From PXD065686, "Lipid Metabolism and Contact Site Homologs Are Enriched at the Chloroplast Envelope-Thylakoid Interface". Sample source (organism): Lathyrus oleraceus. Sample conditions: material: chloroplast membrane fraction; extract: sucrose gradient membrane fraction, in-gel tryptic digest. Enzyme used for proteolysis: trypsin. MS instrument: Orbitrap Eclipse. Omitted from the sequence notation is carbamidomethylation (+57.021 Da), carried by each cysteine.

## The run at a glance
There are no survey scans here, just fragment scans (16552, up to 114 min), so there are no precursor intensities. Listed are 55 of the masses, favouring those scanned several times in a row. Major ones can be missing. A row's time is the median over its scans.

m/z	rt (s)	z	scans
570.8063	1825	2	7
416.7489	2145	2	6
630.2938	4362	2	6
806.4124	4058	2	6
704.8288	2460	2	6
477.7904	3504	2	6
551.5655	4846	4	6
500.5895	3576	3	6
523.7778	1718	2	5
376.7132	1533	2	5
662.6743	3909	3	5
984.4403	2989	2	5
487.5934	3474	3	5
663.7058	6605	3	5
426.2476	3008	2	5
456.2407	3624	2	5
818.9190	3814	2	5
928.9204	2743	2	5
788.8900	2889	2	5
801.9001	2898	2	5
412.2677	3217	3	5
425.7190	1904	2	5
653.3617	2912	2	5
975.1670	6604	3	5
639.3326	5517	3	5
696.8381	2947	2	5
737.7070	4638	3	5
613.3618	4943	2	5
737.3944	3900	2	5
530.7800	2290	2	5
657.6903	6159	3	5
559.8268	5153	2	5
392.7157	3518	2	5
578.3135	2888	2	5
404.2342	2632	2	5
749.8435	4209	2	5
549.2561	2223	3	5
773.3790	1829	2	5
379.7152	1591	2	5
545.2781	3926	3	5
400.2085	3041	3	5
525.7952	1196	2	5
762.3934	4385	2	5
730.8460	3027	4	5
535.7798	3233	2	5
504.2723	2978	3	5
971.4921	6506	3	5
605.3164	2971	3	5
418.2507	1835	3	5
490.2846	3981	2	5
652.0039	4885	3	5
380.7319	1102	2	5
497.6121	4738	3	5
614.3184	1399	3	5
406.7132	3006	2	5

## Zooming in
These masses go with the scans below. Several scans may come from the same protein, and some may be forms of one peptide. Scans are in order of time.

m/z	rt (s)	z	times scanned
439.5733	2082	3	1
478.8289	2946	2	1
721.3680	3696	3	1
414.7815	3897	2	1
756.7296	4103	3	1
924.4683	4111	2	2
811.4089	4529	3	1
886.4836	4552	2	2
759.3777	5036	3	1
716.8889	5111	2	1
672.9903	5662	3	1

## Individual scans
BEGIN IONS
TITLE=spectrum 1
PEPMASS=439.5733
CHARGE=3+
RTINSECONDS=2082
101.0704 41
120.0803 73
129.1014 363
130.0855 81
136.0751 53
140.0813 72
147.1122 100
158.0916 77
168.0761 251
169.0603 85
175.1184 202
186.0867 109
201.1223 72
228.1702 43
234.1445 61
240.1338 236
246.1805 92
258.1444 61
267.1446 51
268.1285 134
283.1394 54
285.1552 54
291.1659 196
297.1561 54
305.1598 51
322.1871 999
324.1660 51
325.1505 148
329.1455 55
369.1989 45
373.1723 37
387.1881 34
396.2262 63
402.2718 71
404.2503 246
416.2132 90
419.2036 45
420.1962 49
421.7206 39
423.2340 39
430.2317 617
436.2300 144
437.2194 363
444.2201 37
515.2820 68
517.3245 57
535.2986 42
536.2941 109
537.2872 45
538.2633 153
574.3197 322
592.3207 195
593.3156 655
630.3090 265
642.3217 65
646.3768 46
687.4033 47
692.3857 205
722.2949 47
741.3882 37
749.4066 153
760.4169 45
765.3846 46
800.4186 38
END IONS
Possible identities:
- KETGVDLGDGVVK	0.99
Explained peaks: {"y1-H2O": 129.1014, "y1-NH3": 130.0855, "y1": 147.1122, "y2-H2O": 228.1702, "b2-H2O": 240.1338, "y2": 246.1805, "b2": 258.1444, "y4": 402.2718, "b4": 416.2132, "b5": 515.2820, "y6": 574.3197, "b6": 630.3090, "y7": 687.4033, "b8": 800.4186}
Probably mixed in: QGVGVNFR (2+, m/z 438.74): y1 175.1184, b2 186.0867, b3 285.1552, y2 322.1871, y3 436.2300, y4 535.2986, y5 592.3207

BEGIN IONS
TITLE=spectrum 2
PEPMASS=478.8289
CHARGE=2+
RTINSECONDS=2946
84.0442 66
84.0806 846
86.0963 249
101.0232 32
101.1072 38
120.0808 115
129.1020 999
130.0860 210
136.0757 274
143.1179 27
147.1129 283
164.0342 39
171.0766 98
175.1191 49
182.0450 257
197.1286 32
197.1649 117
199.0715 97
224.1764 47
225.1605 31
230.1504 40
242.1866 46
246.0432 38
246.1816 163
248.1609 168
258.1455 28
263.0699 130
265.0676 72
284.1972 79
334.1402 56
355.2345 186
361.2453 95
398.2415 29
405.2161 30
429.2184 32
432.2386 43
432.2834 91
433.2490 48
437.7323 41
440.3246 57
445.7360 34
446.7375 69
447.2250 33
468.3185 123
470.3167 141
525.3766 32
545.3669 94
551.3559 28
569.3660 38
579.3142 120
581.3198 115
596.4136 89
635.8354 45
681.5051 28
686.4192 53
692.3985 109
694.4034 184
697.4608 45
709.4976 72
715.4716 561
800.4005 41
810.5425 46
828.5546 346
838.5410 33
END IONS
Possible identities:
- KLGLIALTK	0.99
Explained peaks: {"Imm-K-NH3": 84.0806, "Imm-L/I": 86.0963, "a1": 101.1072, "y1-H2O": 129.1020, "y1-NH3": 130.0860, "y1": 147.1129, "b2-H2O": 224.1764, "b2-NH3": 225.1605, "y2-H2O": 230.1504, "b2": 242.1866, "y2": 248.1609, "int. LGL": 284.1972, "int. GLIA": 355.2345, "y3": 361.2453, "y4": 432.2834, "precursor-NH3²⁺": 470.3167, "b5": 525.3766, "y5": 545.3669, "b6": 596.4136, "a7": 681.5051, "y7-H2O": 697.4608, "b7": 709.4976, "y7": 715.4716, "b8": 810.5425, "y8": 828.5546}

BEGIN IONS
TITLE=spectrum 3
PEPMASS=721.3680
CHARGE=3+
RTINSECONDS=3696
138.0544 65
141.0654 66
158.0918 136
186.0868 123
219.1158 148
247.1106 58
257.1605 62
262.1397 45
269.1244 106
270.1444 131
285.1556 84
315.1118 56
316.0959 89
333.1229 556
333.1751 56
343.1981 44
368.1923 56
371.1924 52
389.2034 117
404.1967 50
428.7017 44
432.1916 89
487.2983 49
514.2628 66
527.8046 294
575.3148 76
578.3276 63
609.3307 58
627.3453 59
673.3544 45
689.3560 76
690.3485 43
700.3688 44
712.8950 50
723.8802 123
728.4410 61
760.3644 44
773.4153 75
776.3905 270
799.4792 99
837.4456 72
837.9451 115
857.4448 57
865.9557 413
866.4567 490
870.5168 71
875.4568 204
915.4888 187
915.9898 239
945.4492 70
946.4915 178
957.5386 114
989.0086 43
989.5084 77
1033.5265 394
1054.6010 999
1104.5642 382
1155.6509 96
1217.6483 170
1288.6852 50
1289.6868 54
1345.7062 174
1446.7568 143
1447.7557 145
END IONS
Possible identities:
- NAM(+15.99)VGGAVTGALASAVSNNKADK	0.99
Explained peaks: {"a2": 158.0918, "b2": 186.0868, "int. M(+15.99)V-CO": 219.1158, "int. M(+15.99)V": 247.1106, "y2": 262.1397, "b3-CH4SO": 269.1244, "int. VGGA": 285.1556, "b3-H2O": 315.1118, "b3-NH3": 316.0959, "b3": 333.1229, "y3": 333.1751, "int. TGAL": 343.1981, "b4-CH4SO": 368.1923, "a4": 404.1967, "b4": 432.1916, "y5": 575.3148, "y12²⁺": 609.3307, "y14²⁺": 673.3544, "y6": 689.3560, "y15²⁺": 723.8802, "y16²⁺": 773.4153, "y7": 776.3905, "y18²⁺": 837.4456, "y18²⁺ isotope": 837.9451, "y8-H2O": 857.4448, "y19²⁺": 865.9557, "y19²⁺ isotope": 866.4567, "y8": 875.4568, "y20²⁺": 915.4888, "y20²⁺ isotope": 915.9898, "b11": 945.4492, "y9": 946.4915, "y21²⁺": 989.0086, "y21²⁺ isotope": 989.5084, "y10": 1033.5265, "y11": 1104.5642, "y12": 1217.6483, "y13": 1288.6852, "y13 isotope": 1289.6868, "y14": 1345.7062, "y15": 1446.7568, "y15 isotope": 1447.7557}

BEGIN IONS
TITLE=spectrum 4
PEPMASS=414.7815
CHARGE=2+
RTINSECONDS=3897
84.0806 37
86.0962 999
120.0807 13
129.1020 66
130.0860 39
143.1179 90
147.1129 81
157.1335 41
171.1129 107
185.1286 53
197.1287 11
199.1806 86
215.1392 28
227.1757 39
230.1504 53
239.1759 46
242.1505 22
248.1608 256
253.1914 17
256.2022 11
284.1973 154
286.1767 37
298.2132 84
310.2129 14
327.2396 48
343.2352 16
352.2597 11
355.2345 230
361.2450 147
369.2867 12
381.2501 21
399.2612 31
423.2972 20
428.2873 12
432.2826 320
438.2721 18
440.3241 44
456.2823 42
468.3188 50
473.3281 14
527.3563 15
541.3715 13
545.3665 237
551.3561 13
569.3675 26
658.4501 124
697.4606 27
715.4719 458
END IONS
Compared with scan 2, the neutral mass is about 128.09 Da lighter. Shared peaks include that scan's y1, y2, y3, y4, y5 and y7. Shifted by that mass: scan 2's b6 to 468.3188 (b5 here).
Possible identities:
- LGLIALTK	0.99
Explained peaks: {"Imm-K-NH3": 84.0806, "Imm-L/I": 86.0962, "y1-H2O": 129.1020, "y1-NH3": 130.0860, "a2": 143.1179, "y1": 147.1129, "int. IA-CO": 157.1335, "b2": 171.1129, "int. IA": 185.1286, "int. LT-H2O": 197.1287, "int. LI-CO": 199.1806, "int. LT": 215.1392, "int. LI": 227.1757, "y2-H2O": 230.1504, "y2": 248.1608, "a3": 256.2022, "b3": 284.1973, "int. ALT": 286.1767, "int. LIA": 298.2132, "y3-H2O": 343.2352, "int. GLIA": 355.2345, "y3": 361.2450, "int. IALT": 399.2612, "y4": 432.2826, "a5": 440.3241, "b5": 468.3188, "y5-H2O": 527.3563, "y5": 545.3665, "y6": 658.4501, "y7-H2O": 697.4606, "y7": 715.4719}

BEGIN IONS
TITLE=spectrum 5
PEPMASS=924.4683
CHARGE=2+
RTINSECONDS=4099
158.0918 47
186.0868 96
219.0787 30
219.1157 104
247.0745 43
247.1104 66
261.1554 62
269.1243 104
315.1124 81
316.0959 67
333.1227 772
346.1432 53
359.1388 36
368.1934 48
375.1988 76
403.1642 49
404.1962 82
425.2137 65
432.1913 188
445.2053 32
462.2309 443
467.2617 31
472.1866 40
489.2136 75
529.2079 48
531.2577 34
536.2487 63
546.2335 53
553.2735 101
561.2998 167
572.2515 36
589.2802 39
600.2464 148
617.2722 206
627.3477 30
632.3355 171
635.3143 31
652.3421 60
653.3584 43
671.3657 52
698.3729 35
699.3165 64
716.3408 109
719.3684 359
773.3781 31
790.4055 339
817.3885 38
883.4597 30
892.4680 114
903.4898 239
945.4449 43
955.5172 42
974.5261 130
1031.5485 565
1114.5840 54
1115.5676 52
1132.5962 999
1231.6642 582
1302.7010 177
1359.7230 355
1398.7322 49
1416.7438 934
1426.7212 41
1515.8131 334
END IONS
Relative to scan 3, the neutral mass is about 314.16 Da lighter. The peaks in common include that scan's b2, b3, b4 and b11. Shifted by that mass: scan 3's y5 to 261.1554 (y2 here), y6 to 375.1988 (y3 here), y7 to 462.2309 (y4 here), y8 to 561.2998 (y5 here), y9 to 632.3355 (y6 here).
Possible identities:
- NAM(+15.99)VGGAVTGALASAVSNNK	0.99
Explained peaks: {"a2": 158.0918, "b2": 186.0868, "int. AM(+15.99)": 219.0787, "int. M(+15.99)V-CO": 219.1157, "int. M(+15.99)V": 247.1104, "y2": 261.1554, "b3-CH4SO": 269.1243, "b3-H2O": 315.1124, "b3-NH3": 316.0959, "b3": 333.1227, "b4-CH4SO": 368.1934, "y3": 375.1988, "a4": 404.1962, "b5-CH4SO": 425.2137, "b4": 432.1913, "y4-NH3": 445.2053, "y4": 462.2309, "b5-NH3": 472.1866, "b5": 489.2136, "b6-NH3": 529.2079, "b6": 546.2335, "b7-CH4SO": 553.2735, "y5": 561.2998, "a7": 589.2802, "b7-NH3": 600.2464, "b7": 617.2722, "y6": 632.3355, "b8-CH4SO": 652.3421, "y15-H2O²⁺": 671.3657, "b8-NH3": 699.3165, "b8": 716.3408, "y7": 719.3684, "y8-NH3": 773.3781, "y8": 790.4055, "b9": 817.3885, "precursor-CH4SO²⁺": 892.4680, "y9": 903.4898, "b11": 945.4449, "y10": 974.5261, "y11": 1031.5485, "y12-H2O": 1114.5840, "y12-NH3": 1115.5676, "y12": 1132.5962, "y13": 1231.6642, "y14": 1302.7010, "y15": 1359.7230, "y16-H2O": 1398.7322, "y16": 1416.7438, "y17": 1515.8131}

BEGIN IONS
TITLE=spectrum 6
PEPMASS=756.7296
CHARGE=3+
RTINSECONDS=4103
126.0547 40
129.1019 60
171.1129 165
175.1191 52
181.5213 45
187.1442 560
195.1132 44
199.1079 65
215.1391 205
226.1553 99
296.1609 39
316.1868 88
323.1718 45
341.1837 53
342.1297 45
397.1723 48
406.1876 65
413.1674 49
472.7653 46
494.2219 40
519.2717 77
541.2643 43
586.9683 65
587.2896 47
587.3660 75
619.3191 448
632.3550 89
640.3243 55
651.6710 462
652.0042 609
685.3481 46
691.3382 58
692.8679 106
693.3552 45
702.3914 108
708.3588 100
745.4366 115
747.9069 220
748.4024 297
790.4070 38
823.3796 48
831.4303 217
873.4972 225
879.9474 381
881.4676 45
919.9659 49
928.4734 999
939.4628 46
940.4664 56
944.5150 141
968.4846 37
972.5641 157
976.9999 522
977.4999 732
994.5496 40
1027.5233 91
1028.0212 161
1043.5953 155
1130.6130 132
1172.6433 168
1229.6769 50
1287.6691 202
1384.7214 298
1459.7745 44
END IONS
Possible identities: not identified
A peptide near this m/z would explain some peaks: KPDEAVQLLLACR (2+, m/z 756.91): y1 175.1191, b2 226.1553, b3 341.1837, y3 406.1876, y4 519.2717, b5 541.2643, y5 632.3550, y6 745.4366, y7 873.4972, b8 881.4676, y8 972.5641, y10 1172.6433, y11 1287.6691, y12 1384.7214

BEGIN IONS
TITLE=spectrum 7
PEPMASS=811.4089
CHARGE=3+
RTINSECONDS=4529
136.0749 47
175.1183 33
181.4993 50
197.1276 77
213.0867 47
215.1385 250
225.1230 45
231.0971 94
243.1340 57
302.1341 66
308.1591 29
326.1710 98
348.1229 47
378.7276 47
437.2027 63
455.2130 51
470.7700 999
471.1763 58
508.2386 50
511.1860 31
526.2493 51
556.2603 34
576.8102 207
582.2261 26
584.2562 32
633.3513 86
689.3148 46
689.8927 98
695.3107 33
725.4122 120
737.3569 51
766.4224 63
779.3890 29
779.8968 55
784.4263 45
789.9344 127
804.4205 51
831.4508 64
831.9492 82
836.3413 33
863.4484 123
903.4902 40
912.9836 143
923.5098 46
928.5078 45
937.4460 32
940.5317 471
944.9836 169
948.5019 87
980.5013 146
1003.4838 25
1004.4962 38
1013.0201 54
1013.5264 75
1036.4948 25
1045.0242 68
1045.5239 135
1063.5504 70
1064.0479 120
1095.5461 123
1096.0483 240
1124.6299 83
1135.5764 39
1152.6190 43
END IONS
Possible identities:
- ELTEAYM(+15.99)EALIPDPSPTNIRR	0.99
Explained peaks: {"Imm-Y": 136.0749, "y1": 175.1183, "int. PD": 213.0867, "a2": 215.1385, "b2-H2O": 225.1230, "int. TE": 231.0971, "b2": 243.1340, "int. TEA": 302.1341, "b3-H2O": 326.1710, "int. M(+15.99)EA": 348.1229, "y6²⁺": 378.7276, "b4-H2O": 455.2130, "y8²⁺": 470.7700, "int. EAYM(+15.99)": 511.1860, "b5-H2O": 526.2493, "y10²⁺": 576.8102, "y11²⁺": 633.3513, "b6-H2O": 689.3148, "y12²⁺": 689.8927, "y13²⁺": 725.4122, "y14²⁺": 789.9344, "y15-CH4SO²⁺": 831.4508, "y15-CH4SO²⁺ isotope": 831.9492, "y15²⁺": 863.4484, "y16-CH4SO²⁺": 912.9836, "y8-NH3": 923.5098, "y8": 940.5317, "y16²⁺": 944.9836, "y17-CH4SO²⁺": 948.5019, "y17²⁺": 980.5013, "y18-CH4SO²⁺": 1013.0201, "y18-CH4SO²⁺ isotope": 1013.5264, "y18²⁺": 1045.0242, "y18²⁺ isotope": 1045.5239, "y19-CH4SO²⁺": 1063.5504, "y19-CH4SO²⁺ isotope": 1064.0479, "y19²⁺": 1095.5461, "y19²⁺ isotope": 1096.0483, "y10-NH3": 1135.5764, "y10": 1152.6190}

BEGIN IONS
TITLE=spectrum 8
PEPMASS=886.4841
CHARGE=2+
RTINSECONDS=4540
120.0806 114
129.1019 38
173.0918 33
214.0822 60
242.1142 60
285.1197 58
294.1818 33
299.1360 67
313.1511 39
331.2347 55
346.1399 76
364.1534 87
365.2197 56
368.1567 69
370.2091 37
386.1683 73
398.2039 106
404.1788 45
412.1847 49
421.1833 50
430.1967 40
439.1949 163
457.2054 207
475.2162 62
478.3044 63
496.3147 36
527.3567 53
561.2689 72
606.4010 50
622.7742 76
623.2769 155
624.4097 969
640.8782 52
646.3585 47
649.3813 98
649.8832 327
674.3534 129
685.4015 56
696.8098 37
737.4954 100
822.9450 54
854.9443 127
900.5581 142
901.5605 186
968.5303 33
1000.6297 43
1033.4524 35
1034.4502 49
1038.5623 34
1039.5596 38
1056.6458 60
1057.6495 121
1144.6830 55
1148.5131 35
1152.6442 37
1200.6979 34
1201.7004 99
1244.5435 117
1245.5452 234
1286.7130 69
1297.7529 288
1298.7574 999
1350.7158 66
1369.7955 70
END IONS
Possible identities:
- ATSGSAPGSGVYLPPVALK	0.99
Explained peaks: {"y1-H2O": 129.1019, "b2": 173.0918, "b3-H2O": 242.1142, "int. PPV": 294.1818, "b4-H2O": 299.1360, "int. GSAP": 313.1511, "y3": 331.2347, "int. PPVA": 365.2197, "b5-H2O": 386.1683, "int. PGSGV": 398.2039, "b5": 404.1788, "b6-H2O": 457.2054, "b6": 475.2162, "int. PPVAL": 478.3044, "y5": 527.3567, "int. PGSGVY": 561.2689, "y6": 624.4097, "y13²⁺": 649.3813, "y7": 737.4954, "y8": 900.5581, "y10": 1056.6458, "y12": 1200.6979, "y13": 1297.7529}

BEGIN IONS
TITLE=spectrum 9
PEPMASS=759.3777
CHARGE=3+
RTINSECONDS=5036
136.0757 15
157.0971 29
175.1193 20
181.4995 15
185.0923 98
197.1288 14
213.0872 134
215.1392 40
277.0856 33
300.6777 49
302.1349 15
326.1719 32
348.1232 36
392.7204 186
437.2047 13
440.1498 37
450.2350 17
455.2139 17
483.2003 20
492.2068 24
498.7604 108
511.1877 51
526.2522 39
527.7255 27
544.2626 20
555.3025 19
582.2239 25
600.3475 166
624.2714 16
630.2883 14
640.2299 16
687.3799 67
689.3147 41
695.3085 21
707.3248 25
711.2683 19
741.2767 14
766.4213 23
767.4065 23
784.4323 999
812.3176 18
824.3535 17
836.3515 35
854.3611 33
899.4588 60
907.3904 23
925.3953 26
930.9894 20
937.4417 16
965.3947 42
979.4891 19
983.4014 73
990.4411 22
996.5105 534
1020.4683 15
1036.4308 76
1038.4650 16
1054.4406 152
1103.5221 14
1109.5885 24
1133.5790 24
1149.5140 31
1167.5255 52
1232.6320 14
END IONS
Compared with scan 7, this peptide measures about 156.09 Da lighter. The peaks in common include scan 7's y1. Shifted by that mass, divided by the ion's charge: scan 7's y6²⁺ to 300.6777 (y5²⁺ here), y8 to 784.4323 (y7 here), y8²⁺ to 392.7204 (y7²⁺ here), y10 to 996.5105 (y9 here), y10²⁺ to 498.7604 (y9²⁺ here).
Possible identities:
- ELTEAYM(+15.99)EALIPDPSPTNIR	0.99
Explained peaks: {"Imm-Y": 136.0757, "int. PS-CO": 157.0971, "y1": 175.1193, "int. PS": 185.0923, "int. PD": 213.0872, "a2": 215.1392, "int. M(+15.99)E": 277.0856, "y5²⁺": 300.6777, "int. TEA": 302.1349, "b3-H2O": 326.1719, "int. M(+15.99)EA": 348.1232, "y7²⁺": 392.7204, "int. YM(+15.99)E": 440.1498, "y8²⁺": 450.2350, "b4-H2O": 455.2139, "y9²⁺": 498.7604, "int. EAYM(+15.99)": 511.1877, "b5-H2O": 526.2522, "b5": 544.2626, "y10²⁺": 555.3025, "y5": 600.3475, "y6": 687.3799, "b6-H2O": 689.3147, "b6": 707.3248, "y7-H2O": 766.4213, "y7-NH3": 767.4065, "y7": 784.4323, "b7-H2O": 836.3515, "b7": 854.3611, "y8": 899.4588, "b8-H2O": 965.3947, "y9-NH3": 979.4891, "b8": 983.4014, "b9-CH4SO": 990.4411, "y9": 996.5105, "b9-H2O": 1036.4308, "b9": 1054.4406, "b10-CH4SO": 1103.5221, "y10": 1109.5885, "b10-H2O": 1149.5140, "b10": 1167.5255}

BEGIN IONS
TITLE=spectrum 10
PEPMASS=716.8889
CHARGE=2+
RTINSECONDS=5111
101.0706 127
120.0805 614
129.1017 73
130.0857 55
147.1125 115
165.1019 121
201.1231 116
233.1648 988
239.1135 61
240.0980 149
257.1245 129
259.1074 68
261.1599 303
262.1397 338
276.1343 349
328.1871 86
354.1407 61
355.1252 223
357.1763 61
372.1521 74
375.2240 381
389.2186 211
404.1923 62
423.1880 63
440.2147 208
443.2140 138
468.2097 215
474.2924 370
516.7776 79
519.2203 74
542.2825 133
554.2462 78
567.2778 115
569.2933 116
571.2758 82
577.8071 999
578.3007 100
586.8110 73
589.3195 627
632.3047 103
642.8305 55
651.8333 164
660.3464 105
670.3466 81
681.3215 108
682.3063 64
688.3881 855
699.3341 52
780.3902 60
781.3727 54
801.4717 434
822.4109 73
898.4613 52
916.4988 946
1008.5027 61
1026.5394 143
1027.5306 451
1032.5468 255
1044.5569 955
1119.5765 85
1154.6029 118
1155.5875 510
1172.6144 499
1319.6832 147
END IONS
Possible identities:
- IFQQDIVDVLDK	0.99
Explained peaks: {"Imm-Q": 101.0706, "Imm-F": 120.0805, "y1-H2O": 129.1017, "y1-NH3": 130.0857, "y1": 147.1125, "a2": 233.1648, "int. QQ": 257.1245, "b2": 261.1599, "y2": 262.1397, "int. FQ": 276.1343, "int. DIV": 328.1871, "int. QDI": 357.1763, "int. QQD": 372.1521, "y3": 375.2240, "b3": 389.2186, "int. FQQ": 404.1923, "int. DIVD": 443.2140, "y4": 474.2924, "int. FQQD": 519.2203, "y10-H2O²⁺": 577.8071, "y10-NH3²⁺": 578.3007, "y10²⁺": 586.8110, "y5": 589.3195, "b5": 632.3047, "y11-NH3²⁺": 651.8333, "y11²⁺": 660.3464, "y6": 688.3881, "y7": 801.4717, "y8": 916.4988, "y9-H2O": 1026.5394, "y9-NH3": 1027.5306, "y9": 1044.5569, "b10-NH3": 1154.6029, "y10-NH3": 1155.5875, "y10": 1172.6144, "y11": 1319.6832}

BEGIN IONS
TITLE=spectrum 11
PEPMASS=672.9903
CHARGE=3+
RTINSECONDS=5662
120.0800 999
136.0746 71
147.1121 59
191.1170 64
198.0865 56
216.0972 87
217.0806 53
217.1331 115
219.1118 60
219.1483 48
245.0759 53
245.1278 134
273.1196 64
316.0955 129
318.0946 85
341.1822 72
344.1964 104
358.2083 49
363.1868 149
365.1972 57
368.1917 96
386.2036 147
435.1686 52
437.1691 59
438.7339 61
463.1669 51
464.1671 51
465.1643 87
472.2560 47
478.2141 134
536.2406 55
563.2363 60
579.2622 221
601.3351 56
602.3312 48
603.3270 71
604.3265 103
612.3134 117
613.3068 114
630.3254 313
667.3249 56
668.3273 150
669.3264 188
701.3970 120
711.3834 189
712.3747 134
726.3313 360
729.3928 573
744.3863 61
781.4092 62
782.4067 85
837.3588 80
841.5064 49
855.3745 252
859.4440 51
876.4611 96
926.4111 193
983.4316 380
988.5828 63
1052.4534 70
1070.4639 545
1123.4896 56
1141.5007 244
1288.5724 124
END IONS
Possible identities:
- QSGLPFVFASGAEFTDSEK	0.99
Explained peaks: {"Imm-F": 120.0800, "y1": 147.1121, "int. FA-CO": 191.1170, "b2-H2O": 198.0865, "b2": 216.0972, "int. TD": 217.0806, "int. FA": 219.1118, "a3": 245.1278, "b3": 273.1196, "int. PFV": 344.1964, "a4": 358.2083, "y3": 363.1868, "b4-H2O": 368.1917, "b4": 386.2036, "y4": 478.2141, "y5": 579.2622, "a6": 602.3312, "b6-H2O": 612.3134, "b6": 630.3254, "a7": 701.3970, "b7-H2O": 711.3834, "y6": 726.3313, "b7": 729.3928, "y7-H2O": 837.3588, "y7": 855.3745, "b8": 876.4611, "y8": 926.4111, "y9": 983.4316, "y10-H2O": 1052.4534, "y10": 1070.4639, "y11-H2O": 1123.4896, "y11": 1141.5007, "y12": 1288.5724}

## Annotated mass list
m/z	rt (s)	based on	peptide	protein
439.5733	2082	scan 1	KETGVDLGDGVVK	ATP-dependent zinc metalloprotease FTSH 12 (A0A9D4XHG0)
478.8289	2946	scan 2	KLGLIALTK	ATP-dependent zinc metalloprotease FTSH 12 (A0A9D4XHG0)
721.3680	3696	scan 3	NAM(+15.99)VGGAVTGALASAVSNNKADK	Outer envelope pore protein 16 (A0A9D4X498)
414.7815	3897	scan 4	LGLIALTK	ATP-dependent zinc metalloprotease FTSH 12 (A0A9D4XHG0)
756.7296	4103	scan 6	unknown	-
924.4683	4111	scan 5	NAM(+15.99)VGGAVTGALASAVSNNK	Outer envelope pore protein 16 (A0A9D4X498)
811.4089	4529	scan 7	ELTEAYM(+15.99)EALIPDPSPTNIRR	ATP-dependent zinc metalloprotease FTSH 12 (A0A9D4XHG0)
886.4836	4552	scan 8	ATSGSAPGSGVYLPPVALK	Uncharacterized protein (A0A9D5AB61)
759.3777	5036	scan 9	ELTEAYM(+15.99)EALIPDPSPTNIR	ATP-dependent zinc metalloprotease FTSH 12 (A0A9D4XHG0)
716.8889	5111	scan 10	IFQQDIVDVLDK	ATP-dependent zinc metalloprotease FTSH 12 (A0A9D4XHG0)
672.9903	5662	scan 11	QSGLPFVFASGAEFTDSEK	ATP-dependent zinc metalloprotease FTSH 12 (A0A9D4XHG0)

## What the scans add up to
- Scans 1, 2, 4, 7, 9, 10 and 11: 7 peptides of ATP-dependent zinc metalloprotease FTSH 12 (KIW84_044279, A0A9D4XHG0). These scans cover residues 80-92, 167-187, 531-549, 707-718 and 850-858 of its 990 residues.
- Scans 3 and 5: 2 peptides of Outer envelope pore protein 16 (KIW84_057846, A0A9D4X498). These scans cover residues 102-124 of its 146 residues.